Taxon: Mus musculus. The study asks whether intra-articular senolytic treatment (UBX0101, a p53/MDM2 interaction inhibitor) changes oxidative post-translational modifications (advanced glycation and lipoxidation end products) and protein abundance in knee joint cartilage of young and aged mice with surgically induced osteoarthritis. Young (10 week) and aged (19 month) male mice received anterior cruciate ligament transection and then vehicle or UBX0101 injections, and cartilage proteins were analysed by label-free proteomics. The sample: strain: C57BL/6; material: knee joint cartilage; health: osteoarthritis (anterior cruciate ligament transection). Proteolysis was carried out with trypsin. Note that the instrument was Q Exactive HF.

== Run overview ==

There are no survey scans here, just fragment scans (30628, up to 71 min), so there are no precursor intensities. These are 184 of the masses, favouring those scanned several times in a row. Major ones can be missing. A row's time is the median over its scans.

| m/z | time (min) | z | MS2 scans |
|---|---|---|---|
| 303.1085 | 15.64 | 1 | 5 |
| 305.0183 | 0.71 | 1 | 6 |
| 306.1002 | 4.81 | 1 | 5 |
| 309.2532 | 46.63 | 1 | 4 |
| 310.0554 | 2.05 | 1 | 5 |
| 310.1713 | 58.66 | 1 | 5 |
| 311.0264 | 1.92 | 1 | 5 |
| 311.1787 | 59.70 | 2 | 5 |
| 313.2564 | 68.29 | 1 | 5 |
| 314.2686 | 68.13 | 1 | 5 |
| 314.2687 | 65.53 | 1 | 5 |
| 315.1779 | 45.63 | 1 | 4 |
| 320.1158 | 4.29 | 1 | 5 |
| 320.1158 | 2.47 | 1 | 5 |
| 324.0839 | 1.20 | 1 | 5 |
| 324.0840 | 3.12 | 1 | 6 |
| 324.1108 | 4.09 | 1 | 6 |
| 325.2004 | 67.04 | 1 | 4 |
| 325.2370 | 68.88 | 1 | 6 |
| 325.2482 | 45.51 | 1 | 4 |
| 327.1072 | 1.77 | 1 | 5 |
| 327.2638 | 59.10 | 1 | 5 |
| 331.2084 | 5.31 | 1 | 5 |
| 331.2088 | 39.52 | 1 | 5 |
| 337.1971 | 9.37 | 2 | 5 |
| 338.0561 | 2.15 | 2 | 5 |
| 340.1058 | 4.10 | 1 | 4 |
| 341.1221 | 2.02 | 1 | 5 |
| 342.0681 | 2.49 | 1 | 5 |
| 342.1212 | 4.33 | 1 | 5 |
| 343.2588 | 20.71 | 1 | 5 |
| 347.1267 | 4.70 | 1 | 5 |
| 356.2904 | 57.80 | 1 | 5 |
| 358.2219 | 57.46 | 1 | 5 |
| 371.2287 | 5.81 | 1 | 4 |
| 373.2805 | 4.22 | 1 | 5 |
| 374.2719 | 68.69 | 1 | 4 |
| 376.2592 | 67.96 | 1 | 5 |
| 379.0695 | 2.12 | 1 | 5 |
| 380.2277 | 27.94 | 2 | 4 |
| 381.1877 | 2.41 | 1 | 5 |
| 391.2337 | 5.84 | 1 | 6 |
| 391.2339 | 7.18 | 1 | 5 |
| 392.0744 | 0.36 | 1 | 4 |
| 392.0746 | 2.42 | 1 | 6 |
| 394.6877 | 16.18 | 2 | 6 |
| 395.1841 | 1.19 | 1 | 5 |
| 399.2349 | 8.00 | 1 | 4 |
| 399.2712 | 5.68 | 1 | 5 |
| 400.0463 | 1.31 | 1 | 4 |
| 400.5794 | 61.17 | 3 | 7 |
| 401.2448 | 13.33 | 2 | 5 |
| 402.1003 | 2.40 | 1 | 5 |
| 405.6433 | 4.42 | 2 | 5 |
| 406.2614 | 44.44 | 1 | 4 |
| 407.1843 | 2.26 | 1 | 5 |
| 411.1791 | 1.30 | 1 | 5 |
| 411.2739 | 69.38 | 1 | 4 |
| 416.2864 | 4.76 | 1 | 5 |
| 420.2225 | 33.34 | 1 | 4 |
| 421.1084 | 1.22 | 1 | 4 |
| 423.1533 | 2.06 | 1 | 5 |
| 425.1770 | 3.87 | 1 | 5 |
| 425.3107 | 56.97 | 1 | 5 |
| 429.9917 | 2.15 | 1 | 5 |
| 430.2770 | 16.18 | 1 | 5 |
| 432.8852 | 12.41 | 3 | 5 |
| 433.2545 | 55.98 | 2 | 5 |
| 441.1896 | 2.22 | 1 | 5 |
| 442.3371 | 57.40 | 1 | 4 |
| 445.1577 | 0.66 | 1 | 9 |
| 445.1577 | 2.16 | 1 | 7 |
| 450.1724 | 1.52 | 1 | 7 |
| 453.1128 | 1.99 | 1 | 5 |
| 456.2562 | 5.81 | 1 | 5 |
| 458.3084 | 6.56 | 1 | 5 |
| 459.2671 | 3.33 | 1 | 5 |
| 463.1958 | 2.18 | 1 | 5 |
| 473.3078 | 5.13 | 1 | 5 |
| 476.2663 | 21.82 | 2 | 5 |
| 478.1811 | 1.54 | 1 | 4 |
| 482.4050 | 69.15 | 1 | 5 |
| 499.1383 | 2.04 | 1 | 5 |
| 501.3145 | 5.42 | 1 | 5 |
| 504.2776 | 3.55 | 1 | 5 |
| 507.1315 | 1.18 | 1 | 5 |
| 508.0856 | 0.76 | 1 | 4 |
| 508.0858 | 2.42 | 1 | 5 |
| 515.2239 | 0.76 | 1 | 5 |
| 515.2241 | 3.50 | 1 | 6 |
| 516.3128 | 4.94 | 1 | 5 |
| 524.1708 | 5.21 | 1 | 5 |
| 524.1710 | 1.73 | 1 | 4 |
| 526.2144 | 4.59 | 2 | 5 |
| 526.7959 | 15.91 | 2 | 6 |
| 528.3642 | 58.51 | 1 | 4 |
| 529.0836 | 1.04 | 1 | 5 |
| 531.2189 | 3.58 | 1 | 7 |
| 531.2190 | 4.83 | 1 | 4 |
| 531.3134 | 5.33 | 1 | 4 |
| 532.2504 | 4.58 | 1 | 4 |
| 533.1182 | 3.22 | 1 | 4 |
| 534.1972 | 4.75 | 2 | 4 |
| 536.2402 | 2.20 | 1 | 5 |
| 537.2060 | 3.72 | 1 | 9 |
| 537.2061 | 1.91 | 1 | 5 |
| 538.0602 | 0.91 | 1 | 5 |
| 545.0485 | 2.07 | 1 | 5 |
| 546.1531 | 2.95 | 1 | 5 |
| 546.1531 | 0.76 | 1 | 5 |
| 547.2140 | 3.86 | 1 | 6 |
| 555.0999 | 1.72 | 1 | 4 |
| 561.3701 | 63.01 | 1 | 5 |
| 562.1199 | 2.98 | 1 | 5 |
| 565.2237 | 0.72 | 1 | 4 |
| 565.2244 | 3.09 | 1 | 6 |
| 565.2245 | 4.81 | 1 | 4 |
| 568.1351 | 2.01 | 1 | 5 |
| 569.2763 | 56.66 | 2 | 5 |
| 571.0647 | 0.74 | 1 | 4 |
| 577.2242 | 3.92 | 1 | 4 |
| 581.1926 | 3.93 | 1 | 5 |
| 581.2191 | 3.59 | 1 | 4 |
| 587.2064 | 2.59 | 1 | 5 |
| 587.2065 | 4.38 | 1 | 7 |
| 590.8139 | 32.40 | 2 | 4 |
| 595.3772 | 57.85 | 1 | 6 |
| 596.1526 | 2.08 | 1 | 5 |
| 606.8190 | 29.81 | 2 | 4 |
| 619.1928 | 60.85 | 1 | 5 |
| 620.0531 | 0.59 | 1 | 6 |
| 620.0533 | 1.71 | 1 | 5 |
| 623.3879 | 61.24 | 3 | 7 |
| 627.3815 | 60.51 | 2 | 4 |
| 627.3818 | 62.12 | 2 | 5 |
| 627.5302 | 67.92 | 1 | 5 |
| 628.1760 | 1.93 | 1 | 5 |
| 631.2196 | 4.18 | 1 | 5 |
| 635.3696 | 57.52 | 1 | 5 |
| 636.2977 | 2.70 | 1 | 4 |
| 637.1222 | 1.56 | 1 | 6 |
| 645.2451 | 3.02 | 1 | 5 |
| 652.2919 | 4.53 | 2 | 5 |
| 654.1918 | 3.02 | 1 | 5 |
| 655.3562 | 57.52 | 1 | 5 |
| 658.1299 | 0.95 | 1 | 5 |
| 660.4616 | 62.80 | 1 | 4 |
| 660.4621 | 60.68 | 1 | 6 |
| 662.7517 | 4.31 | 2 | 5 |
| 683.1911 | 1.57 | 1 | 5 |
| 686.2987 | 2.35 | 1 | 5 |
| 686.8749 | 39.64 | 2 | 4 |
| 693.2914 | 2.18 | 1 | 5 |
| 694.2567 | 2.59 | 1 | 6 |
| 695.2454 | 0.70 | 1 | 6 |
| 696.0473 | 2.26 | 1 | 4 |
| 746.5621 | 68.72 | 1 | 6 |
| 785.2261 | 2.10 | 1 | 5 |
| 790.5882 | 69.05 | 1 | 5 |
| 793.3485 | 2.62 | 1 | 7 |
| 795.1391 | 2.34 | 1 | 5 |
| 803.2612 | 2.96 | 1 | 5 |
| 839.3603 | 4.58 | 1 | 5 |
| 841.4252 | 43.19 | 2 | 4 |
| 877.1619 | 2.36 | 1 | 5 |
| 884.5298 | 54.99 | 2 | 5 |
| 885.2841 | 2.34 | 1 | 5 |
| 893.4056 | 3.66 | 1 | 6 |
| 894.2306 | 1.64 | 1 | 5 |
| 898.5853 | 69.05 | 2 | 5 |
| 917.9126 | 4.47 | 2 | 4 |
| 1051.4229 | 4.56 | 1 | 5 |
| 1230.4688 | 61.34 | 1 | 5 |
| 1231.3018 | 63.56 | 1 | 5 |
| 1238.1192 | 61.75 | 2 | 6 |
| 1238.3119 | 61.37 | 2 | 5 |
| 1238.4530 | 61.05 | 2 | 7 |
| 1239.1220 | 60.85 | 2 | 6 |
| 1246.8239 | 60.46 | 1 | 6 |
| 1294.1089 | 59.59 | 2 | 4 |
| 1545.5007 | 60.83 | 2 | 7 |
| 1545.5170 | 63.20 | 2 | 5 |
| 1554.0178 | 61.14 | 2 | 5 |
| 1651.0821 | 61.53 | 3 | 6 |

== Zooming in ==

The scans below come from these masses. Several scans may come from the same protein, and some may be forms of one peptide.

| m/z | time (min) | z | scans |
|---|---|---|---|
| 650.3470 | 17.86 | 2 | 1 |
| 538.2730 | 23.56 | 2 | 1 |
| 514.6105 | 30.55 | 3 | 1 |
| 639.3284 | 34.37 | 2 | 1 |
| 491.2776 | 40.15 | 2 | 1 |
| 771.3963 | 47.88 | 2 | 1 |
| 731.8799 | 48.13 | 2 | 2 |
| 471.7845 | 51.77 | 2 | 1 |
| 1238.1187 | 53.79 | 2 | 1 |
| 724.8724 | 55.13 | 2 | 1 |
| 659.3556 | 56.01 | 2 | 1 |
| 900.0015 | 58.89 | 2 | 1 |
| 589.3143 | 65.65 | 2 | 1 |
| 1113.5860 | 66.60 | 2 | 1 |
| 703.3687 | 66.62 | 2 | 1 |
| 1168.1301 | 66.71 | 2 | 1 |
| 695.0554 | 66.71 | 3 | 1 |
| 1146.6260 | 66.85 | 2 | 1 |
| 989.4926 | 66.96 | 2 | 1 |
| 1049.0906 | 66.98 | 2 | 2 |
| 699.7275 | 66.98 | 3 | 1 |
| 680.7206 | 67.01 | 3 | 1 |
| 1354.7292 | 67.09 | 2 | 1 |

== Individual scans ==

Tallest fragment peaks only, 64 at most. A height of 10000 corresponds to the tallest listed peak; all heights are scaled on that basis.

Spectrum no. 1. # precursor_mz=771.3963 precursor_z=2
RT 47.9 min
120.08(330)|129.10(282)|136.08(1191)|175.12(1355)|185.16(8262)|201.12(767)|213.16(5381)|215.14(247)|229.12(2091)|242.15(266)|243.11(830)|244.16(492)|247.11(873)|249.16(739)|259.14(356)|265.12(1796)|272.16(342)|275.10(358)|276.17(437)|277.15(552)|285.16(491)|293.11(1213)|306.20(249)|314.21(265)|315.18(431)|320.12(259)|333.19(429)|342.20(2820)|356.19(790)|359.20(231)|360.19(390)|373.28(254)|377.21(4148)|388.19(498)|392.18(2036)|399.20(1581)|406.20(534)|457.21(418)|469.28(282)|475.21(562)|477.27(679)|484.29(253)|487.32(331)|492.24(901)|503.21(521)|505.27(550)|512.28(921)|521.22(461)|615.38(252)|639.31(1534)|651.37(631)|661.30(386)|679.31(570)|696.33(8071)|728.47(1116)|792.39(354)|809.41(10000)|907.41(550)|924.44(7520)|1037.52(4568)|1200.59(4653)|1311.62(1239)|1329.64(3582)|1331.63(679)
Fragment assignments: 175.12 y1 +R, 276.17 y2 +T, 377.21 y3 +T, 492.24 y4 +D, 639.31 y5 +F, 696.33 y6 +G, 809.41 y7 +I, 924.44 y8 +D, 1037.52 y9 +L, 1200.59 y10 +Y, 1329.64 y11 +E, 213.16 b2 +IV, 342.20 b3 +E, 505.27 b4 +Y, 259.14 y2-NH3, 359.20 y3-H2O, 360.19 y3-NH3, 475.21 y4-NH3, 679.31 y6-NH3, 792.39 y7-NH3, 907.41 y8-NH3, 1311.62 y11-H2O, 185.16 a2, 314.21 a3, 477.27 a4, 201.12 int. VE-CO, 229.12 int. VE, 249.16 int. YL-CO, 265.12 int. EY-CO, 275.10 int. EY-H2O, 277.15 int. YL, 293.11 int. EY, 320.12 int. GFD, 388.19 int. EYL-H2O, 392.18 int. VEY, 406.20 int. EYL, 521.22 int. EYLD, 120.08 imm F, 136.08 imm Y
ID: IVEYLDIGFDTTR
Match confidence: very high, 99%
Protein: Collagen alpha-3(VI) chain (Col6a3, E9PWQ3)

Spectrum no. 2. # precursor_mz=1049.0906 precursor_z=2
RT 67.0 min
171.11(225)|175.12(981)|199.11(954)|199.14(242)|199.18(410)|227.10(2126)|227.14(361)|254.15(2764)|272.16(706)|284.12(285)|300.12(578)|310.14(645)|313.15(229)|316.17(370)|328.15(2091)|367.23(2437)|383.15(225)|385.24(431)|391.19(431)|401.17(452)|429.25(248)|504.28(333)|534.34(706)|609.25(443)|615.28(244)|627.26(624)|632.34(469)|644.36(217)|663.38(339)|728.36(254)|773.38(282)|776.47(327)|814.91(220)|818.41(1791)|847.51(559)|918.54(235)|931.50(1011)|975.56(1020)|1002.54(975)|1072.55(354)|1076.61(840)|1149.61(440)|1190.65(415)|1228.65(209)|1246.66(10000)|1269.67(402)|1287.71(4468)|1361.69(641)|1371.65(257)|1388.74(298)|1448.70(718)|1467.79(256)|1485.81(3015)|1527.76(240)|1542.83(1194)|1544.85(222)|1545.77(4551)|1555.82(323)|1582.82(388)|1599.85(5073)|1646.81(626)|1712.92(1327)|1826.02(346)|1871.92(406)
Fragment assignments: 175.12 y1 +R, 534.34 y4 +FVL, 663.38 y5 +E, 776.47 y6 +L, 847.51 y7 +A, 918.54 y8 +A, 975.56 y9 +G, 1076.61 y10 +T, 1190.65 y11 +N, 1287.71 y12 +P, 644.36 y12++, 1388.74 y13 +T, 1485.81 y14 +P, 1542.83 y15 +G, 1599.85 y16 +G, 1712.92 y17 +L, 1826.02 y18 +L, 171.11 b1 +[+57.0215]-L, 272.16 b2 +T, 385.24 b3 +L, 1467.79 y14-H2O, 1582.82 y16-NH3, 254.15 b2-H2O, 367.23 b3-H2O, 199.11 int. PT, 313.15 int. TPN
ID: [+57.0215]-LTLLGGPTPNTGAALEFVLR
Match confidence: high, 85%
Alternative assignments: another sequence or form [very low, 15%]
Protein: Collagen alpha-3(VI) chain (Col6a3, E9PWQ3)

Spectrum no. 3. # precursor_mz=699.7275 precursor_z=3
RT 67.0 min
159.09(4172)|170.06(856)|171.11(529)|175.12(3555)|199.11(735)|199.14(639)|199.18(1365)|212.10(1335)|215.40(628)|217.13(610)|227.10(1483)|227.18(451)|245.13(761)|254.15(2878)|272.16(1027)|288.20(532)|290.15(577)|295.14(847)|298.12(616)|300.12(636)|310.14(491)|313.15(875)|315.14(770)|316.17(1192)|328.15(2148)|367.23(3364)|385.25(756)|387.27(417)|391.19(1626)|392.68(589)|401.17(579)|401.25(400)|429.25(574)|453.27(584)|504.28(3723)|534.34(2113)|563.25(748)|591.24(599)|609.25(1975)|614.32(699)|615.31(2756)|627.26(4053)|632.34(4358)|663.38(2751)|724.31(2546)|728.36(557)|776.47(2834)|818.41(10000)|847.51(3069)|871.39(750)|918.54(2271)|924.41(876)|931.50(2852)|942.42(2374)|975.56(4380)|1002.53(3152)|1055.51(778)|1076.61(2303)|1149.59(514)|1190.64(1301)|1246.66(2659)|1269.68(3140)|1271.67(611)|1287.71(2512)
The same neutral mass as scan 2, at another charge and at about the same time. The peaks in common include scan 2's y5, y6, y7, y8, y9, y10, y11 and y12.
Fragment assignments: 175.12 y1 +R, 288.20 y2 +L, 387.27 y3 +V, 534.34 y4 +F, 663.38 y5 +E, 776.47 y6 +L, 847.51 y7 +A, 918.54 y8 +A, 975.56 y9 +G, 1076.61 y10 +T, 1190.64 y11 +N, 1287.71 y12 +P, 171.11 b1 +[+57.0215]-L, 272.16 b2 +T, 385.25 b3 +L, 1269.68 y12-H2O, 254.15 b2-H2O, 367.23 b3-H2O, 212.10 int. GGP, 295.14 int. TPN-H2O, 313.15 int. TPN
ID: [+57.0215]-LTLLGGPTPNTGAALEFVLR
Match confidence: high, 85%
Alternative assignments: another sequence or form [very low, 15%]
Protein: Collagen alpha-3(VI) chain (Col6a3, E9PWQ3)

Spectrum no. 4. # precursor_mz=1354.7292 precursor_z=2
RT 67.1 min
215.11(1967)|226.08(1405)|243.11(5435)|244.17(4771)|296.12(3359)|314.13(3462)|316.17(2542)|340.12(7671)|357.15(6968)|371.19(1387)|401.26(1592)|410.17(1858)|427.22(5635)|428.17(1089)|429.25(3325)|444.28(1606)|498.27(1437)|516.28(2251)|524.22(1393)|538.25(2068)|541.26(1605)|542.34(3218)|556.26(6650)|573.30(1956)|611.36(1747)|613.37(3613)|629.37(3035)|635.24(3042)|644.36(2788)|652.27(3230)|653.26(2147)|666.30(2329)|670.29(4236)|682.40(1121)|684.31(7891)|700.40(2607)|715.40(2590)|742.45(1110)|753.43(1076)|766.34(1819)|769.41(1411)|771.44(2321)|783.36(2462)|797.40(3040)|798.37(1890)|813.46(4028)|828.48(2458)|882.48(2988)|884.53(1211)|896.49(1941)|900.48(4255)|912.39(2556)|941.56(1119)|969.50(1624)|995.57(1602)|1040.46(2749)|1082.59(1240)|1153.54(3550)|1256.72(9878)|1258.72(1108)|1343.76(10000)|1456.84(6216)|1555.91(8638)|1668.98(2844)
Fragment assignments: 244.17 y2 +PK, 444.28 y4 +SL, 644.36 y6 +AE, 715.40 y7 +A, 828.48 y8 +L, 941.56 y9 +I, 1256.72 y12 +PAF, 1343.76 y13 +S, 1456.84 y14 +L, 1555.91 y15 +V, 1668.98 y16 +I, 243.11 b2 +[+57.0215]-NA, 357.15 b3 +N, 670.29 b6 +PSE, 783.36 b7 +L, 1040.46 b9 +EQ, 1153.54 b10 +I, 226.08 b2-NH3, 340.12 b3-NH3, 652.27 b6-H2O, 766.34 b7-NH3, 215.11 a2, 296.12 int. PSE-H2O, 314.13 int. PSE, 316.17 int. PAF, 371.19 int. LEQ, 427.22 int. PSEL, 429.25 int. PAFI, 542.34 int. PAFIL, 556.26 int. PSELE, 613.37 int. PAFILA
ID: [+57.0215]-NANPSELEQIVLSPAFILAAESLPK
Match confidence: moderate, 65%
Alternative assignments: another sequence or form [very low, 35%]
Protein: Collagen alpha-3(VI) chain (Col6a3, E9PWQ3), if the peptide is right

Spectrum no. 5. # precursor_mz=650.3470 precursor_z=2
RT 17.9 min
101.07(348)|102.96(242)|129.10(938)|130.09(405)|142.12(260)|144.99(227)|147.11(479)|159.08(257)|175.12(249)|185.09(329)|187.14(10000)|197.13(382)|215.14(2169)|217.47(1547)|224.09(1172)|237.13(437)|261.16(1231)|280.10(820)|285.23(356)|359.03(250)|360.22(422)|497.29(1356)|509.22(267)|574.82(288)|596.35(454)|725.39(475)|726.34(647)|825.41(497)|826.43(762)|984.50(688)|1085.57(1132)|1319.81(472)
Fragment assignments: 147.11 y1 +K, 261.16 y2 +N, 360.22 y3 +V, 497.29 y4 +H, 596.35 y5 +V, 725.39 y6 +E, 826.43 y7 +T, 984.50 y9 +GT, 1085.57 y10 +T, 215.14 b2 +TL, 129.10 y1-H2O, 130.09 y1-NH3, 197.13 b2-H2O, 187.14 a2, 159.08 int. TG, 237.13 int. VH
ID: TLTGTTEVHVNK
Match confidence: very high, 99%
Protein: Collagen alpha-3(VI) chain (Col6a3, E9PWQ3)

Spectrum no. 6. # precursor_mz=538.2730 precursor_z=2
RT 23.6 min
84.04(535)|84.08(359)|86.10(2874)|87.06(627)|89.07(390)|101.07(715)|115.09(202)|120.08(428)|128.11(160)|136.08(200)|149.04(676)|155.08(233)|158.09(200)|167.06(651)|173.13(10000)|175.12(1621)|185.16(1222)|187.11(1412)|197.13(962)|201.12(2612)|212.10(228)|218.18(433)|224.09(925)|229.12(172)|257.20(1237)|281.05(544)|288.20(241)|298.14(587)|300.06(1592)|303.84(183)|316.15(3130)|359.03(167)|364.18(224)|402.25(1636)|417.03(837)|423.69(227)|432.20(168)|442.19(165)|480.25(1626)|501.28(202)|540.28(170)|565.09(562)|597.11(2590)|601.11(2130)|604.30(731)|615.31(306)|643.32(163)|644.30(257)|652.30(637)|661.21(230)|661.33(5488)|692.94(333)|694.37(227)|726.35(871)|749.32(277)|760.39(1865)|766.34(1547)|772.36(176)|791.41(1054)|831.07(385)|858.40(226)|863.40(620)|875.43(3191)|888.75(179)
Fragment assignments: 175.12 y1 +R, 288.20 y2 +I, 402.25 y3 +N, 604.30 y5 +SD, 661.33 y6 +G, 760.39 y7 +V, 875.43 y8 +D, 201.12 b2 +SL, 316.15 b3 +D, 158.09 y1-NH3, 643.32 y6-H2O, 644.30 y6-NH3, 858.40 y8-NH3, 298.14 b3-H2O, 173.13 a2, 229.12 int. LD, 86.10 imm L/I, 87.06 imm N
ID: SLDVGSDNIR
Match confidence: very high, 99%
Protein: Collagen alpha-3(VI) chain (Col6a3, E9PWQ3)

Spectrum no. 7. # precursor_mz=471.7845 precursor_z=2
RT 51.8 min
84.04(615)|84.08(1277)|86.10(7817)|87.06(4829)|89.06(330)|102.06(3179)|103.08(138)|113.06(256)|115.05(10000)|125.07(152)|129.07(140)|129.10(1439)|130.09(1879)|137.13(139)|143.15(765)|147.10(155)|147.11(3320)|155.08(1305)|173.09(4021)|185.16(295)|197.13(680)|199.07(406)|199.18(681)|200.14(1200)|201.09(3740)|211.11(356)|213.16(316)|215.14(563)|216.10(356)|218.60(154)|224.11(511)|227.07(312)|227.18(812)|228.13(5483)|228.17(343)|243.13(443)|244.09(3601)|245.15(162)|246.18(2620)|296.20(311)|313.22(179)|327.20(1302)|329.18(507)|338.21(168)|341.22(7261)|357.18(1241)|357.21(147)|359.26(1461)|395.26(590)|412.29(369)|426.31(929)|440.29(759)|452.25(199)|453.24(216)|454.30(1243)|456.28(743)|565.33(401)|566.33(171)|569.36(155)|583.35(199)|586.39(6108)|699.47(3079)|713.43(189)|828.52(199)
Fragment assignments: 147.11 y1 +K, 246.18 y2 +V, 359.26 y3 +L, 586.39 y5 +LN, 699.47 y6 +I, 828.52 y7 +E, 115.05 b1 +[+43.0058]-A, 244.09 b2 +E, 357.18 b3 +I, 129.10 y1-H2O, 130.09 y1-NH3, 228.17 y2-H2O, 456.28 y4-NH3, 569.36 y5-NH3, 452.25 b4-H2O, 87.06 a1, 216.10 a2, 329.18 a3, 185.16 int. LV-CO, 199.18 int. IL-CO, 200.14 int. LN-CO, 213.16 int. LV, 215.14 int. EI-CO, 227.18 int. IL, 228.13 int. LN, 243.13 int. EI, 327.20 int. NLV, 341.22 int. ILN, 440.29 int. LNLV, 454.30 int. ILNL, 84.04 imm E-H2O, 84.08 imm K-NH3, 86.10 imm L/I, 102.06 imm E
ID: [+43.0058]-AEILNLVK
Match confidence: high, 85%
Alternative assignments: another sequence or form [very low, 15%]
Protein: Collagen alpha-3(VI) chain (Col6a3, E9PWQ3)

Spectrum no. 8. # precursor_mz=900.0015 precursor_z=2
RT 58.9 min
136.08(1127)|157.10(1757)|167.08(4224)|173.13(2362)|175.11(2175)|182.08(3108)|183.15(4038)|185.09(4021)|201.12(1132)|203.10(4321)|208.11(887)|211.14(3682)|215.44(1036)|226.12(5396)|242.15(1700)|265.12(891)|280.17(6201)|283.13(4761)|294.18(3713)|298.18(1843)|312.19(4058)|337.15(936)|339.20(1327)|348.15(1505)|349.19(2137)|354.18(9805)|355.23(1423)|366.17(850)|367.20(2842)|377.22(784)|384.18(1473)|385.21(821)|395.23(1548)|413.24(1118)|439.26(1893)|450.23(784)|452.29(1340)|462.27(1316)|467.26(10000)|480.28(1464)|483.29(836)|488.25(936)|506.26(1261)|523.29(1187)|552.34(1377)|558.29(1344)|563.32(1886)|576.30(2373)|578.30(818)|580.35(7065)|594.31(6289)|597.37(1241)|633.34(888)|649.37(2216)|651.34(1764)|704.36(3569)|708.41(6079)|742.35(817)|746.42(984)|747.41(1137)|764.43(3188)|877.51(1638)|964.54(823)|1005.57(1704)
Fragment assignments: 182.08 y1 +Y, 283.13 y2 +T, 384.18 y3 +T, 594.31 y5 +PL, 201.12 b2 +SL, 298.18 b3 +P, 385.21 b4 +S, 964.54 b9, 265.12 y2-H2O, 366.17 y3-H2O, 576.30 y5-H2O, 704.36 y6-H2O, 280.17 b3-H2O, 367.20 b4-H2O, 480.28 b5-H2O, 173.13 a2, 294.18 int. PLT-H2O, 312.19 int. PLT, 339.20 int. LPQ, 354.18 int. PQQ, 395.23 int. PSLP, 413.24 int. PLTT, 452.29 int. LIQP, 467.26 int. LPQQ, 483.29 int. QQLI, 523.29 int. PSLPQ, 580.35 int. PQQLI, 651.34 int. PSLPQQ, 708.41 int. PQQLIQ, 136.08 imm Y
ID: SLPSLPQQLIQPLTTY
Match confidence: very high, 99%
Protein: Collagen alpha-3(VI) chain (Col6a3, E9PWQ3)

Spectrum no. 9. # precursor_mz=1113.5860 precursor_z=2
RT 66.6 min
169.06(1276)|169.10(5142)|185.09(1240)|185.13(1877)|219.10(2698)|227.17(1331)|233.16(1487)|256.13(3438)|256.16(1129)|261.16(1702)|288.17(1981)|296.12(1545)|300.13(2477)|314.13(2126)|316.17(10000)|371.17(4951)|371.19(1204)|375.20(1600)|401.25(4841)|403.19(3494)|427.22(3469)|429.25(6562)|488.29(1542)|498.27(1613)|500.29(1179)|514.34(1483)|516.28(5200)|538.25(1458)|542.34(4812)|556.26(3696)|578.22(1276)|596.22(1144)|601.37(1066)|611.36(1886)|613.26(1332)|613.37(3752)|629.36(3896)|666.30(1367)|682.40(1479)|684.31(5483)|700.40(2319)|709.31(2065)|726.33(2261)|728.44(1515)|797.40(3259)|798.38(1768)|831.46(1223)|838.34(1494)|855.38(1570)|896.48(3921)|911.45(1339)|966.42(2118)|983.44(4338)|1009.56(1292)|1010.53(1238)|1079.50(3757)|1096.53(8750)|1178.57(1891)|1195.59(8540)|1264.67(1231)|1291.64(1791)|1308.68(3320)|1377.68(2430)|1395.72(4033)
Fragment assignments: 219.10 y2 +AE, 831.46 y8, 300.13 b3 +NAN, 613.26 b6 +PSE, 726.33 b7 +L, 855.38 b8 +E, 983.44 b9 +Q, 1096.53 b10 +I, 1195.59 b11 +V, 1308.68 b12 +L, 1395.72 b13 +S, 169.06 b2-NH3, 596.22 b6-NH3, 709.31 b7-NH3, 966.42 b9-NH3, 1079.50 b10-NH3, 1178.57 b11-NH3, 1291.64 b12-NH3, 1377.68 b13-H2O, 256.13 int. SPA, 256.16 int. LAA, 296.12 int. PSE-H2O, 314.13 int. PSE, 316.17 int. PAF, 371.19 int. LEQ, 403.19 int. SPAF, 427.22 int. PSEL, 429.25 int. PAFI, 542.34 int. PAFIL, 556.26 int. PSELE, 613.37 int. PAFILA
ID: NANPSELEQIVLSPAFILAAE
Match confidence: very high, 99%
Protein: Collagen alpha-3(VI) chain (Col6a3, E9PWQ3)

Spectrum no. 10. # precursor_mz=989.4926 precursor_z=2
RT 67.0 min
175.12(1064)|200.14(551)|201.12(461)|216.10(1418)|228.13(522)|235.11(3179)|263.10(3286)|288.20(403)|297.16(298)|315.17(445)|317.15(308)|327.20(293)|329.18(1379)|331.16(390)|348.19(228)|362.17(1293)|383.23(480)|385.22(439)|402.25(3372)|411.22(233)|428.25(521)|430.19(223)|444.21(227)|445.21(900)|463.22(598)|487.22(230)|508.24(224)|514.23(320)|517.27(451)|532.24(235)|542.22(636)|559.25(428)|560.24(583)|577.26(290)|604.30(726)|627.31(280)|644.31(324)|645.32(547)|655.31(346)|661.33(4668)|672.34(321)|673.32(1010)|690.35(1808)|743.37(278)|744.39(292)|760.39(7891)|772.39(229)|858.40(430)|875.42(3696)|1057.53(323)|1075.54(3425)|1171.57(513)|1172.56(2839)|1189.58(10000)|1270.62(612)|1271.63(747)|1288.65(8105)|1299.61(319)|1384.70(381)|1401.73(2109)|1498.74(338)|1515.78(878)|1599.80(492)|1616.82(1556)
Compared with scan 6, this peptide measures about 902.44 Da heavier. Shared peaks include scan 6's y1, y2, y3, y5, y6, y7 and y8.
Fragment assignments: 175.12 y1 +R, 288.20 y2 +I, 402.25 y3 +N, 517.27 y4 +D, 604.30 y5 +S, 661.33 y6 +G, 760.39 y7 +V, 875.42 y8 +D, 1075.54 y10 +SL, 1189.58 y11 +N, 1288.65 y12 +V, 1401.73 y13 +L, 1515.78 y14 +N, 1616.82 y15 +T, 263.10 b2 +DF, 362.17 b3 +V, 463.22 b4 +T, 577.26 b5 +N, 690.35 b6 +L, 385.22 y3-NH3, 743.37 y7-NH3, 858.40 y8-NH3, 1057.53 y10-H2O, 1171.57 y11-H2O, 1172.56 y11-NH3, 1271.63 y12-NH3, 1384.70 y13-NH3, 1498.74 y14-NH3, 1599.80 y15-NH3, 445.21 b4-H2O, 559.25 b5-H2O, 560.24 b5-NH3, 672.34 b6-H2O, 673.32 b6-NH3, 772.39 b7-NH3, 235.11 a2, 200.14 int. NL-CO, 201.12 int. VT, 216.10 int. TN, 228.13 int. NL, 297.16 int. VTN-H2O, 315.17 int. VTN, 327.20 int. NLV, 329.18 int. TNL, 348.19 int. FVT, 428.25 int. VTNL, 430.19 int. NSLD
ID: DFVTNLVNSLDVGSDNIR
Match confidence: very high, 99%
Protein: Collagen alpha-3(VI) chain (Col6a3, E9PWQ3)

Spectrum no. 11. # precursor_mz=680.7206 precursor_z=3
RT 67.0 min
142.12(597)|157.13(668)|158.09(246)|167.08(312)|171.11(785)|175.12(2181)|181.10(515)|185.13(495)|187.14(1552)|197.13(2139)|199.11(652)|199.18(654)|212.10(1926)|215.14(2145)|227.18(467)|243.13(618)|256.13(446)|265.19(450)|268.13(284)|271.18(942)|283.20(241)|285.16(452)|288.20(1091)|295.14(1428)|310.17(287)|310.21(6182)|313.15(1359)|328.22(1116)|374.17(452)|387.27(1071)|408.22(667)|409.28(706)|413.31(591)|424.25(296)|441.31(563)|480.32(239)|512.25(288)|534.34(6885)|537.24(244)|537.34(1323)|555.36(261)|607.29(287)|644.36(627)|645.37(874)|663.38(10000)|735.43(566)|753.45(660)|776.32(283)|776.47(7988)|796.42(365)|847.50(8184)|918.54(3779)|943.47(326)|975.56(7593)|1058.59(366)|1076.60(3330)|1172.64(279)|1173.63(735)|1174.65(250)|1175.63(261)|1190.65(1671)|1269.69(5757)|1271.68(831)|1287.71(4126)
Relative to scan 3, this peptide measures about 57.02 Da lighter. Shared peaks include scan 3's y5, y6, y7, y8, y9, y10, y11 and y12. Shifted by that mass: that scan's b2 to 215.14, b3 to 328.22.
Fragment assignments: 175.12 y1 +R, 288.20 y2 +L, 387.27 y3 +V, 534.34 y4 +F, 663.38 y5 +E, 776.47 y6 +L, 847.50 y7 +A, 424.25 y7++, 918.54 y8 +A, 975.56 y9 +G, 1076.60 y10 +T, 1190.65 y11 +N, 1287.71 y12 +P, 644.36 y12++, 215.14 b2 +LT, 328.22 b3 +L, 441.31 b4 +L, 555.36 b6 +GG, 753.45 b8 +PT, 158.09 y1-NH3, 271.18 y2-NH3, 645.37 y5-H2O, 1058.59 y10-H2O, 1172.64 y11-H2O, 1173.63 y11-NH3, 1269.69 y12-H2O, 197.13 b2-H2O, 310.21 b3-H2O, 480.32 b5-H2O, 537.34 b6-H2O, 735.43 b8-H2O, 1175.63 b13-H2O, 187.14 a2, 413.31 a4, 157.13 int. AL-CO, 171.11 int. LG, 181.10 int. PT-H2O, 185.13 int. AL, 199.11 int. PT, 199.18 int. LL-CO, 212.10 int. PN, 227.18 int. LL, 243.13 int. LE, 256.13 int. GPT, 295.14 int. TPN-H2O, 313.15 int. TPN, 512.25 int. PNTGAA
ID: LTLLGGPTPNTGAALEFVLR
Match confidence: very high, 99%
Protein: Collagen alpha-3(VI) chain (Col6a3, E9PWQ3)

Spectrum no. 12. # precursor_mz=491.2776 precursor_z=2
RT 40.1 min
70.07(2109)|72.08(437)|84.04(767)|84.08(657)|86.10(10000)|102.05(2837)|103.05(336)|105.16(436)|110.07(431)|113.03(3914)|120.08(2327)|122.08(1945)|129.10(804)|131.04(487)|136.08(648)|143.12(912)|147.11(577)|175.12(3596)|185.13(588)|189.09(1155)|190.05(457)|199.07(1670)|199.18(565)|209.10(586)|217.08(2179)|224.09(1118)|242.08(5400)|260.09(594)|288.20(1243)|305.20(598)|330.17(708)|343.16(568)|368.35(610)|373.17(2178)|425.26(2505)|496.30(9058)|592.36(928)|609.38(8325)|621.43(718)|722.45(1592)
Fragment assignments: 175.12 y1 +R, 288.20 y2 +L, 425.26 y3 +H, 496.30 y4 +A, 609.38 y5 +L, 305.20 y5++, 722.45 y6 +L, 131.04 b1 +[+43.0058]-S, 260.09 b2 +E, 373.17 b3 +L, 592.36 y5-NH3, 242.08 b2-H2O, 103.05 a1, 185.13 int. LA, 209.10 int. AH, 84.04 imm E-H2O, 86.10 imm L/I, 102.05 imm E, 110.07 imm H
ID: [+43.0058]-SELLAHLR
Match confidence: high, 90%
Protein: Collagen alpha-3(VI) chain (Col6a3, E9PWQ3)

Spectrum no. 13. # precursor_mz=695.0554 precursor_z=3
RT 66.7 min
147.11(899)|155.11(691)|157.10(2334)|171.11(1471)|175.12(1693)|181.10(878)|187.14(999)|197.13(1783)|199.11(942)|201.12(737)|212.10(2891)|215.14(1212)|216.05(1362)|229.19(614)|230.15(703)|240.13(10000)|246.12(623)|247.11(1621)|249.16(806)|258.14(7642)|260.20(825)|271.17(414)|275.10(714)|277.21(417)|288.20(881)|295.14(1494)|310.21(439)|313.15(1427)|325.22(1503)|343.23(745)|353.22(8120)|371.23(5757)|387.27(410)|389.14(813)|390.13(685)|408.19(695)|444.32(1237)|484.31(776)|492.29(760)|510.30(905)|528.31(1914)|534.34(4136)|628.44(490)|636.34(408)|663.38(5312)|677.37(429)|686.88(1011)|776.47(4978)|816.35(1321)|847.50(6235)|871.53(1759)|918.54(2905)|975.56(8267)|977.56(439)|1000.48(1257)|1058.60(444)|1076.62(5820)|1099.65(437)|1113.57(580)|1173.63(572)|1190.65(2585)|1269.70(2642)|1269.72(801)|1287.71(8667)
Relative to scan 3, this peptide measures about 14.02 Da lighter. Recurring here: scan 3's y5, y6, y7, y8, y9, y10, y11 and y12. Moved by the same mass: that scan's b1 to 157.10, b2 to 258.14, b3 to 371.23.
Fragment assignments: 175.12 y1 +R, 288.20 y2 +L, 387.27 y3 +V, 534.34 y4 +F, 663.38 y5 +E, 776.47 y6 +L, 847.50 y7 +A, 918.54 y8 +A, 975.56 y9 +G, 1076.62 y10 +T, 1190.65 y11 +N, 1287.71 y12 +P, 157.10 b1 +[+43.0058]-L, 258.14 b2 +T, 371.23 b3 +L, 484.31 b4 +L, 271.17 y2-NH3, 1058.60 y10-H2O, 1173.63 y11-NH3, 1269.70 y12-H2O, 240.13 b2-H2O, 353.22 b3-H2O, 230.15 a2, 343.23 a3, 171.11 int. LG, 181.10 int. PT-H2O, 187.14 int. TL-CO, 197.13 int. TL-H2O, 199.11 int. PT, 212.10 int. PN, 215.14 int. TL, 295.14 int. TPN-H2O, 313.15 int. TPN
ID: [+43.0058]-LTLLGGPTPNTGAALEFVLR
Match confidence: high, 90%
Protein: Collagen alpha-3(VI) chain (Col6a3, E9PWQ3)

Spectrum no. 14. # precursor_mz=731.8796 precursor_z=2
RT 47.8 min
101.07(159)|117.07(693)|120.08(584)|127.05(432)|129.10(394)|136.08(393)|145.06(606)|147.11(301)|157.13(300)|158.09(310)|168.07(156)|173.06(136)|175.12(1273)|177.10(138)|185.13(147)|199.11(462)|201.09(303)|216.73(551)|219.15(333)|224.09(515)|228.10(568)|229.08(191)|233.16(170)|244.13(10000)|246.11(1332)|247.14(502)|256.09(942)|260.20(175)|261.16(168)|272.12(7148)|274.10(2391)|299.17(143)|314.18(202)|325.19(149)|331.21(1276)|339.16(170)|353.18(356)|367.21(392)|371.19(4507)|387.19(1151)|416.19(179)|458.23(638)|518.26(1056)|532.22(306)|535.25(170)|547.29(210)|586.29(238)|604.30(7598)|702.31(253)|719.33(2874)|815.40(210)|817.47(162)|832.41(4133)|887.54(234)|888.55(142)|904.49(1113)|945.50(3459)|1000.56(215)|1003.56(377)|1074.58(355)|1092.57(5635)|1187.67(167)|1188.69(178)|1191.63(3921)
Fragment assignments: 175.12 y1 +R, 331.21 y3 +GV, 547.29 y5 +SE, 604.30 y6 +G, 719.33 y7 +D, 832.41 y8 +I, 945.50 y9 +L, 1092.57 y10 +F, 1191.63 y11 +V, 173.06 b1 +[+57.0215]-D, 272.12 b2 +V, 371.19 b3 +V, 518.26 b4 +F, 158.09 y1-NH3, 314.18 y3-NH3, 586.29 y6-H2O, 702.31 y7-NH3, 353.18 b3-H2O, 145.06 a1, 244.13 a2, 219.15 int. VF-CO, 233.16 int. FL-CO, 247.14 int. VF, 256.09 int. GSE-H2O, 261.16 int. FL, 274.10 int. GSE, 120.08 imm F
ID: [+57.0215]-DVVFLIDGSEGVR
Match confidence: high, 85%
Alternative assignments: another sequence or form [very low, 15%]
Protein: Collagen alpha-3(VI) chain (Col6a3, E9PWQ3)

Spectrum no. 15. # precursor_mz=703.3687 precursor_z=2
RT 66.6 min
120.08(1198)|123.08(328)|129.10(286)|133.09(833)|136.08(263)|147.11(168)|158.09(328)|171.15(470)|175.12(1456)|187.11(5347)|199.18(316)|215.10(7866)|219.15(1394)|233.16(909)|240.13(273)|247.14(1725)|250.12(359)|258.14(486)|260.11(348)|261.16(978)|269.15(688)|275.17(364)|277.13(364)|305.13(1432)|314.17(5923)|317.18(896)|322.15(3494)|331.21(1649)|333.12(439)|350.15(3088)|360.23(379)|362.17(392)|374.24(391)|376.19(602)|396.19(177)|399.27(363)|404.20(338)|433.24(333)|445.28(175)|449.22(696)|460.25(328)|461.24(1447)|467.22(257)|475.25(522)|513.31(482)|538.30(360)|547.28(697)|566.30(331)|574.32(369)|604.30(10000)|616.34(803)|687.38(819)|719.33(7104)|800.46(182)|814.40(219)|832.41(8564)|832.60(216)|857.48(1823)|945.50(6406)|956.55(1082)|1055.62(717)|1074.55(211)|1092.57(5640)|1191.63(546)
Against scan 14, the neutral mass is about 57.02 Da lighter. The peaks in common include that scan's y3, y5, y6, y7, y8, y9, y10 and y11. Moved by the same mass: that scan's b2 to 215.10, b3 to 314.17, b4 to 461.24.
Fragment assignments: 175.12 y1 +R, 331.21 y3 +GV, 460.25 y4 +E, 547.28 y5 +S, 604.30 y6 +G, 719.33 y7 +D, 832.41 y8 +I, 945.50 y9 +L, 1092.57 y10 +F, 1191.63 y11 +V, 215.10 b2 +DV, 314.17 b3 +V, 461.24 b4 +F, 574.32 b5 +L, 158.09 y1-NH3, 814.40 y8-H2O, 1074.55 y10-H2O, 187.11 a2, 433.24 a4, 219.15 int. VF-CO, 233.16 int. FL-CO, 247.14 int. VF, 261.16 int. FL, 360.23 int. VFL, 374.24 int. FLI, 120.08 imm F
ID: DVVFLIDGSEGVR
Match confidence: very high, 99%
Protein: Collagen alpha-3(VI) chain (Col6a3, E9PWQ3)

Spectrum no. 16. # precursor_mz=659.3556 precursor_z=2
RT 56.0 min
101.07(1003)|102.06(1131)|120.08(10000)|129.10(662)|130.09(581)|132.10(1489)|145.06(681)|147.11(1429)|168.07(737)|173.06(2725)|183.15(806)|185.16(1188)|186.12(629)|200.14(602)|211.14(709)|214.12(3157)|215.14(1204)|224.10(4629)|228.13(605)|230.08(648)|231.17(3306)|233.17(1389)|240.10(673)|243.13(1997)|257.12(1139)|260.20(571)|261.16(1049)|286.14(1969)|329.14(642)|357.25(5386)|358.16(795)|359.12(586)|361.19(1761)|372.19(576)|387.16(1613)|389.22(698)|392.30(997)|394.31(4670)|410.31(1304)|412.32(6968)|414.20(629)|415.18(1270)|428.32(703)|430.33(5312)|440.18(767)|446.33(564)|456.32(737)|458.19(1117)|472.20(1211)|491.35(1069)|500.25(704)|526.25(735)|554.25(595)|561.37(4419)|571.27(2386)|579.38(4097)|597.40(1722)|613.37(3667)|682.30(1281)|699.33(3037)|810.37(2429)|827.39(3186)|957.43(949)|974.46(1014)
Fragment assignments: 132.10 y1 +L, 231.17 y2 +V, 243.13 b2 +IE, 358.16 b3 +D, 472.20 b4 +N, 571.27 b5 +V, 699.33 b6 +Q, 827.39 b7 +Q, 974.46 b8 +F, 554.25 b5-NH3, 682.30 b6-NH3, 810.37 b7-NH3, 957.43 b8-NH3, 215.14 a2, 329.14 int. DNV, 359.12 int. EDN, 389.22 int. QFL, 458.19 int. EDNV, 101.07 imm Q, 102.06 imm E, 120.08 imm F
ID: IEDNVQQFLVL
Match confidence: very high, 99%
Protein: Collagen alpha-3(VI) chain (Col6a3, E9PWQ3)

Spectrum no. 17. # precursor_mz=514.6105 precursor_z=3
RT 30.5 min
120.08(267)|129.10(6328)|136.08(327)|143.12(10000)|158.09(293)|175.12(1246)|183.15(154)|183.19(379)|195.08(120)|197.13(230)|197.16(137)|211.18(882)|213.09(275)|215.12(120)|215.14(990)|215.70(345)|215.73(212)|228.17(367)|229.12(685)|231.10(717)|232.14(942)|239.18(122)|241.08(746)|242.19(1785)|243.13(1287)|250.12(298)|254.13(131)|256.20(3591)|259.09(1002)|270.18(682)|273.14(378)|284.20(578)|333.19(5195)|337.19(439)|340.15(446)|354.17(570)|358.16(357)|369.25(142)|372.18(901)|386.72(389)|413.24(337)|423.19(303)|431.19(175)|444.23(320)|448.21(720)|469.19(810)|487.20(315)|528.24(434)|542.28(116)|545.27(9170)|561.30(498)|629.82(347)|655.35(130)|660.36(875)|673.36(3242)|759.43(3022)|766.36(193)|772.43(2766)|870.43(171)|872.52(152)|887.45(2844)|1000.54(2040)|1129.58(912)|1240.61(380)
Fragment assignments: 175.12 y1 +R, 333.19 y3 +GT, 448.21 y4 +D, 545.27 y5 +P, 273.14 y5++, 673.36 y6 +K, 337.19 y6++, 772.43 y7 +V, 386.72 y7++, 887.45 y8 +D, 444.23 y8++, 1000.54 y9 +L, 1129.58 y10 +E, 629.82 y11++ +E, 284.20 b2 +[+57.0215]-II, 413.24 b3 +E, 542.28 b4 +E, 158.09 y1-NH3, 431.19 y4-NH3, 528.24 y5-NH3, 870.43 y8-NH3, 1240.61 y11-H2O, 143.12 a1, 256.20 a2, 213.09 int. PD, 215.14 int. IE-CO, 228.17 int. VK, 229.12 int. LD, 231.10 int. EE-CO, 241.08 int. EE-H2O, 243.13 int. IE, 259.09 int. EE, 340.15 int. ELD-H2O, 354.17 int. IEE-H2O, 358.16 int. ELD, 372.18 int. IEE, 487.20 int. EELD
ID: [+57.0215]-IIEELDVKPDGTR
Match confidence: moderate, 70%
Alternative assignments: another sequence or form [very low, 30%]
Protein: Collagen alpha-3(VI) chain (Col6a3, E9PWQ3), if the peptide is right

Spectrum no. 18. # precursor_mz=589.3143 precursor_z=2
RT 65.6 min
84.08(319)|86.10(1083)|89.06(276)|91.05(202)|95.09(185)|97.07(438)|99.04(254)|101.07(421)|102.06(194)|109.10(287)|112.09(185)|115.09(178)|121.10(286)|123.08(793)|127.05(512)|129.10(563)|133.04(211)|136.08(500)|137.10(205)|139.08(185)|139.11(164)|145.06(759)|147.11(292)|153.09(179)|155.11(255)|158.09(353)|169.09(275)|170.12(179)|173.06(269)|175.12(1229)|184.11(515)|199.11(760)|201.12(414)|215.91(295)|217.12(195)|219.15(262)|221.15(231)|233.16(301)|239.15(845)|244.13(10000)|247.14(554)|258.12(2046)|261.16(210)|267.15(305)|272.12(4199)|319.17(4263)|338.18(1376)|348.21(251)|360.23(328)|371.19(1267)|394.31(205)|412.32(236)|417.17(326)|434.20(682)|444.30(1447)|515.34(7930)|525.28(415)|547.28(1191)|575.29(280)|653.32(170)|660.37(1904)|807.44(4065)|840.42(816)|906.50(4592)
Fragment assignments: 175.12 y1 +R, 319.17 y3 +GS, 434.20 y4 +D, 547.28 y5 +I, 660.37 y6 +L, 807.44 y7 +F, 906.50 y8 +V, 173.06 b1 +[+57.0215]-D, 272.12 b2 +V, 371.19 b3 +V, 158.09 y1-NH3, 417.17 y4-NH3, 145.06 a1, 244.13 a2, 219.15 int. VF-CO, 233.16 int. FL-CO, 247.14 int. VF, 261.16 int. FL, 360.23 int. VFL, 86.10 imm L/I, 112.09 imm R-NH3
ID: [+57.0215]-DVVFLIDGSR
Match confidence: high, 85%
Alternative assignments: another sequence or form [very low, 15%]
Protein: Collagen alpha-3(VI) chain (Col6a3, E9PWQ3)

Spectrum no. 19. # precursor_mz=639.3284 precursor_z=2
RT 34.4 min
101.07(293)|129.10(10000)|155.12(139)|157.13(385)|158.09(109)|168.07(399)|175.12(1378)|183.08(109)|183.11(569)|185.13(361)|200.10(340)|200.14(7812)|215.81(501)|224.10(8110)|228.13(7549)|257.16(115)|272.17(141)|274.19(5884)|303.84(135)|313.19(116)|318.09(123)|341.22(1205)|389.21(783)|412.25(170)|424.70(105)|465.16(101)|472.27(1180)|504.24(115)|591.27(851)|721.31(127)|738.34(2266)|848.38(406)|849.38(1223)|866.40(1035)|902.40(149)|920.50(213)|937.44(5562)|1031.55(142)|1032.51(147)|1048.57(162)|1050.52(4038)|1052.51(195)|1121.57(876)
Fragment assignments: 175.12 y1 +R, 274.19 y2 +V, 389.21 y3 +D, 504.24 y4 +D, 591.27 y5 +S, 738.34 y6 +F, 866.40 y7 +Q, 937.44 y8 +A, 1050.52 y9 +I, 1121.57 y10 +A, 228.13 b2 +[+57.0215]-VA, 341.22 b3 +I, 412.25 b4 +A, 158.09 y1-NH3, 257.16 y2-NH3, 721.31 y6-NH3, 848.38 y7-H2O, 849.38 y7-NH3, 424.70 y7-H2O++, 1032.51 y9-H2O, 129.10 a1, 200.14 a2, 157.13 int. AI-CO, 185.13 int. AI, 200.10 int. AQ, 313.19 int. IAQ, 318.09 int. SDD, 465.16 int. FSDD, 101.07 imm Q
ID: [+57.0215]-VAIAQFSDDVR
Match confidence: high, 85%
Alternative assignments: another sequence or form [very low, 15%]
Protein: Collagen alpha-3(VI) chain (Col6a3, E9PWQ3)

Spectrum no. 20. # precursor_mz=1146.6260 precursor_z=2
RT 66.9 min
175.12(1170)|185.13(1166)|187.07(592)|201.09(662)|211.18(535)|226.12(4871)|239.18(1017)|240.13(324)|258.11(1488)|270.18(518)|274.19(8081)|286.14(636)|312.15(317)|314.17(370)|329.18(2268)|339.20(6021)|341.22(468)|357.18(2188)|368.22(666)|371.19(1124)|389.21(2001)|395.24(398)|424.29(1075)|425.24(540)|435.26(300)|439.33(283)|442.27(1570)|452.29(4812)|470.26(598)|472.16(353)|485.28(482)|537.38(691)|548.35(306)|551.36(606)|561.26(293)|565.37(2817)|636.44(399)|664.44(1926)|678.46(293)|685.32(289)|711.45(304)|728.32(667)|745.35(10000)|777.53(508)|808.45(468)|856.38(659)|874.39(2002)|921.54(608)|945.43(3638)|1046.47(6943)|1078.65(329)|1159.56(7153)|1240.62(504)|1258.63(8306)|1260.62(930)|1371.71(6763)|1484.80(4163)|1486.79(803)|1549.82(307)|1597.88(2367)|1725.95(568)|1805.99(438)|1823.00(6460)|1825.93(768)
Fragment assignments: 175.12 y1 +R, 274.19 y2 +V, 389.21 y3 +D, 561.26 y5 +GD, 745.35 y7 +PS, 874.39 y8 +E, 945.43 y9 +A, 1046.47 y10 +T, 1159.56 y11 +L, 1258.63 y12 +V, 1371.71 y13 +I, 1484.80 y14 +L, 1597.88 y15 +L, 1725.95 y16 +Q, 1823.00 y17 +P, 185.13 b2 +IA, 314.17 b3 +E, 371.19 b4 +G, 470.26 b5 +V, 808.45 b8 +PQL, 921.54 b9 +L, 728.32 y7-NH3, 856.38 y8-H2O, 1240.62 y12-H2O, 442.27 a5, 187.07 int. EG, 201.09 int. AE, 226.12 int. PQ, 258.11 int. AEG, 286.14 int. EGV, 339.20 int. PQL, 357.18 int. AEGV, 439.33 int. LLIV, 452.29 int. PQLL, 472.16 int. PSGDD, 565.37 int. PQLLI, 664.44 int. PQLLIV
ID: IAEGVPQLLIVLTAEPSGDDVR
Match confidence: very high, 99%
Protein: Collagen alpha-3(VI) chain (Col6a3, E9PWQ3)

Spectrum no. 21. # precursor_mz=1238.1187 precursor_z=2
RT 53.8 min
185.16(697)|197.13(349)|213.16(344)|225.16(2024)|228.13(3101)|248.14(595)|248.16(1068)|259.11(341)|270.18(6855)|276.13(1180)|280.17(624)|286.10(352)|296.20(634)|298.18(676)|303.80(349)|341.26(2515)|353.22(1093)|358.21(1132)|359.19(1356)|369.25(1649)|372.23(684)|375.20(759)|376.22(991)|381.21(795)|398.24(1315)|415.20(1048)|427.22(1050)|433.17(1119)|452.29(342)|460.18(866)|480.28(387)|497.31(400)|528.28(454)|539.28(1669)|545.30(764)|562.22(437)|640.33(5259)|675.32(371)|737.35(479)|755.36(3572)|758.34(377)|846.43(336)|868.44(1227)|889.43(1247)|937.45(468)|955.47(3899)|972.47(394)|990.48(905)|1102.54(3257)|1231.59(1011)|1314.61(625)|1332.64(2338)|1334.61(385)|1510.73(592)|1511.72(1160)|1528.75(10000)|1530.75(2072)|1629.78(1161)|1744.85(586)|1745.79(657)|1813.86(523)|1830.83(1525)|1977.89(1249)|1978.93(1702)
Fragment assignments: 248.16 y2 +TK, 376.22 y3 +Q, 539.28 y4 +Y, 640.33 y5 +T, 755.36 y6 +D, 868.44 y7 +L, 955.47 y8 +S, 1102.54 y9 +F, 1231.59 y10 +E, 1332.64 y11 +T, 1528.75 y13 +PV, 1629.78 y14 +T, 1744.85 y15 +D, 1978.93 y17 +FS, 270.18 b3 +VGL, 369.25 b4 +V, 497.31 b5 +Q, 846.43 b8 +FSD, 358.21 y3-H2O, 359.19 y3-NH3, 737.35 y6-H2O, 937.45 y8-H2O, 1314.61 y11-H2O, 1510.73 y13-H2O, 1511.72 y13-NH3, 1813.86 y16-H2O, 480.28 b5-NH3, 341.26 a4, 185.16 int. LV-CO, 197.13 int. PV, 213.16 int. LV, 228.13 int. VQ, 248.14 int. QF-CO, 276.13 int. QF, 280.17 int. TPV-H2O, 298.18 int. TPV, 375.20 int. VQF, 398.24 int. GLVQ, 427.22 int. PVTE
ID: VGLVQFSDTPVTEFSLDTYQTK
Match confidence: very high, 99%
Protein: Collagen alpha-3(VI) chain (Col6a3, E9PWQ3)

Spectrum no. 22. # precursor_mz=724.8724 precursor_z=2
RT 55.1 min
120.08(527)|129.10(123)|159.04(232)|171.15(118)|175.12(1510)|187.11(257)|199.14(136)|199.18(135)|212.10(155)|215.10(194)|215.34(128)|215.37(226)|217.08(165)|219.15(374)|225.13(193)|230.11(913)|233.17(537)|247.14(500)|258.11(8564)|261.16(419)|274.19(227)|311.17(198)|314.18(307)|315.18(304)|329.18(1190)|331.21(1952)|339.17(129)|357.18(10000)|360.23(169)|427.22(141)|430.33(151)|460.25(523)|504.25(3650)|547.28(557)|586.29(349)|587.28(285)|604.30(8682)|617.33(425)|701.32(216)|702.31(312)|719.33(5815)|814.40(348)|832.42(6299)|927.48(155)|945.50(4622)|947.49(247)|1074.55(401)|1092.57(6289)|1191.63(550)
Against scan 14, the neutral mass is about 14.01 Da lighter. Recurring here: scan 14's y3, y5, y6, y7, y8, y9, y10 and y11. Shifted by that mass: that scan's b1 to 159.04, b2 to 258.11, b3 to 357.18, b4 to 504.25.
Fragment assignments: 175.12 y1 +R, 274.19 y2 +V, 331.21 y3 +G, 460.25 y4 +E, 547.28 y5 +S, 604.30 y6 +G, 719.33 y7 +D, 832.42 y8 +I, 945.50 y9 +L, 1092.57 y10 +F, 1191.63 y11 +V, 159.04 b1 +[+43.0058]-D, 258.11 b2 +V, 357.18 b3 +V, 504.25 b4 +F, 617.33 b5 +L, 314.18 y3-NH3, 586.29 y6-H2O, 587.28 y6-NH3, 701.32 y7-H2O, 702.31 y7-NH3, 814.40 y8-H2O, 927.48 y9-H2O, 339.17 b3-H2O, 230.11 a2, 329.18 a3, 171.15 int. VV-CO, 199.14 int. VV, 217.08 int. SE, 219.15 int. VF-CO, 233.17 int. FL-CO, 247.14 int. VF, 261.16 int. FL, 360.23 int. VFL, 120.08 imm F
ID: [+43.0058]-DVVFLIDGSEGVR
Match confidence: high, 90%
Protein: Collagen alpha-3(VI) chain (Col6a3, E9PWQ3)

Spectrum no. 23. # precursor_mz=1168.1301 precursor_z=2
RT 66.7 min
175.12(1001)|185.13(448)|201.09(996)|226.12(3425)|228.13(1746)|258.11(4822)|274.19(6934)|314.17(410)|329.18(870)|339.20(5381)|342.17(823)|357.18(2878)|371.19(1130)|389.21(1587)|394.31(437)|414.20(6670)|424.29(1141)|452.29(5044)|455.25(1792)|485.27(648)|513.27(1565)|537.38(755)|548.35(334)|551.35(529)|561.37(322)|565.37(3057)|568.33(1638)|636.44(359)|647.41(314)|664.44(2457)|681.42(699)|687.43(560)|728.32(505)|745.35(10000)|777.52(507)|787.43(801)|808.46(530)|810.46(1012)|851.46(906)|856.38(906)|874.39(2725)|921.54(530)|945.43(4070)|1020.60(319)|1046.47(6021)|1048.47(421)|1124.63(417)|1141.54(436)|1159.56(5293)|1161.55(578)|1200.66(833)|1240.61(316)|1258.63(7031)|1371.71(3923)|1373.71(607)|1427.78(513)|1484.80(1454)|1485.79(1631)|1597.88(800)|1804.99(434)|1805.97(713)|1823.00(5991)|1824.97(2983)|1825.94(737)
Relative to scan 20, this peptide measures about 43.01 Da heavier. Shared peaks include scan 20's y9, y10, y11, y12, y13, y14, y15 and y17. Moved by the same mass: that scan's b2 to 228.13, b3 to 357.18, b4 to 414.20, b5 to 513.27, b8 to 851.46.
Fragment assignments: 175.12 y1 +R, 274.19 y2 +V, 389.21 y3 +D, 745.35 y7, 874.39 y8 +E, 945.43 y9 +A, 1046.47 y10 +T, 1159.56 y11 +L, 1258.63 y12 +V, 1371.71 y13 +I, 1484.80 y14 +L, 1597.88 y15 +L, 1823.00 y17 +PQ, 228.13 b2 +[+43.0058]-IA, 357.18 b3 +E, 414.20 b4 +G, 513.27 b5 +V, 851.46 b8 +PQL, 728.32 y7-NH3, 856.38 y8-H2O, 1141.54 y11-H2O, 1240.61 y12-H2O, 1804.99 y17-H2O, 1805.97 y17-NH3, 329.18 a3, 485.27 a5, 201.09 int. AE, 226.12 int. PQ, 258.11 int. AEG, 339.20 int. PQL, 452.29 int. PQLL, 565.37 int. PQLLI, 664.44 int. PQLLIV
ID: [+43.0058]-IAEGVPQLLIVLTAEPSGDDVR
Match confidence: high, 90%
Protein: Collagen alpha-3(VI) chain (Col6a3, E9PWQ3)

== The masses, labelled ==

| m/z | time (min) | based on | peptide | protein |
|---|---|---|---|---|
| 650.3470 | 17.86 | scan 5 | TLTGTTEVHVNK | Col6a3 |
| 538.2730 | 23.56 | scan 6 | SLDVGSDNIR | Col6a3 |
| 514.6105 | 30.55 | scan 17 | [+57.0215]-IIEELDVKPDGTR (uncertain) | Col6a3, if the peptide is right |
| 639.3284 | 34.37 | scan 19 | [+57.0215]-VAIAQFSDDVR | Col6a3 |
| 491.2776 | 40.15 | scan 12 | [+43.0058]-SELLAHLR | Col6a3 |
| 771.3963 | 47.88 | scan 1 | IVEYLDIGFDTTR | Col6a3 |
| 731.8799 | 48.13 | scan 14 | [+57.0215]-DVVFLIDGSEGVR | Col6a3 |
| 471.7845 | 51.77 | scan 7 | [+43.0058]-AEILNLVK | Col6a3 |
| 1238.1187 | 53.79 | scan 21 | VGLVQFSDTPVTEFSLDTYQTK | Col6a3 |
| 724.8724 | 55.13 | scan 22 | [+43.0058]-DVVFLIDGSEGVR | Col6a3 |
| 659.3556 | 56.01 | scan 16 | IEDNVQQFLVL | Col6a3 |
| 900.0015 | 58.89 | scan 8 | SLPSLPQQLIQPLTTY | Col6a3 |
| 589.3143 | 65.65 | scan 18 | [+57.0215]-DVVFLIDGSR | Col6a3 |
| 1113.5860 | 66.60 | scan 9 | NANPSELEQIVLSPAFILAAE | Col6a3 |
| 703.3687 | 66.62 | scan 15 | DVVFLIDGSEGVR | Col6a3 |
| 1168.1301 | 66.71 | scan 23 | [+43.0058]-IAEGVPQLLIVLTAEPSGDDVR | Col6a3 |
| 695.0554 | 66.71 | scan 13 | [+43.0058]-LTLLGGPTPNTGAALEFVLR | Col6a3 |
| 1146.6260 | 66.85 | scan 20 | IAEGVPQLLIVLTAEPSGDDVR | Col6a3 |
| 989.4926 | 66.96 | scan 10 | DFVTNLVNSLDVGSDNIR | Col6a3 |
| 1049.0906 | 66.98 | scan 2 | [+57.0215]-LTLLGGPTPNTGAALEFVLR | Col6a3 |
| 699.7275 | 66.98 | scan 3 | [+57.0215]-LTLLGGPTPNTGAALEFVLR | Col6a3 |
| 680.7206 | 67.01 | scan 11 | LTLLGGPTPNTGAALEFVLR | Col6a3 |
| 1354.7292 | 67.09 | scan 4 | [+57.0215]-NANPSELEQIVLSPAFILAAESLPK (uncertain) | Col6a3, if the peptide is right |

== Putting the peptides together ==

- Scans 1, 2, 3, 5, 6, 7, 8, 9, 10, 11, 12, 13, 14, 15, 16, 18, 19, 20, 21, 22 and 23: 15 peptides of Collagen alpha-3(VI) chain (Col6a3, E9PWQ3). These scans cover residues 625-636, 659-706, 803-818, 874-884, 896-903, 935-945, 976-996, 1026-1038, 1095-1114, 1125-1146, 1230-1239 and 1255-1267 of its 3284 residues. Scans 4 and 17 may belong here too.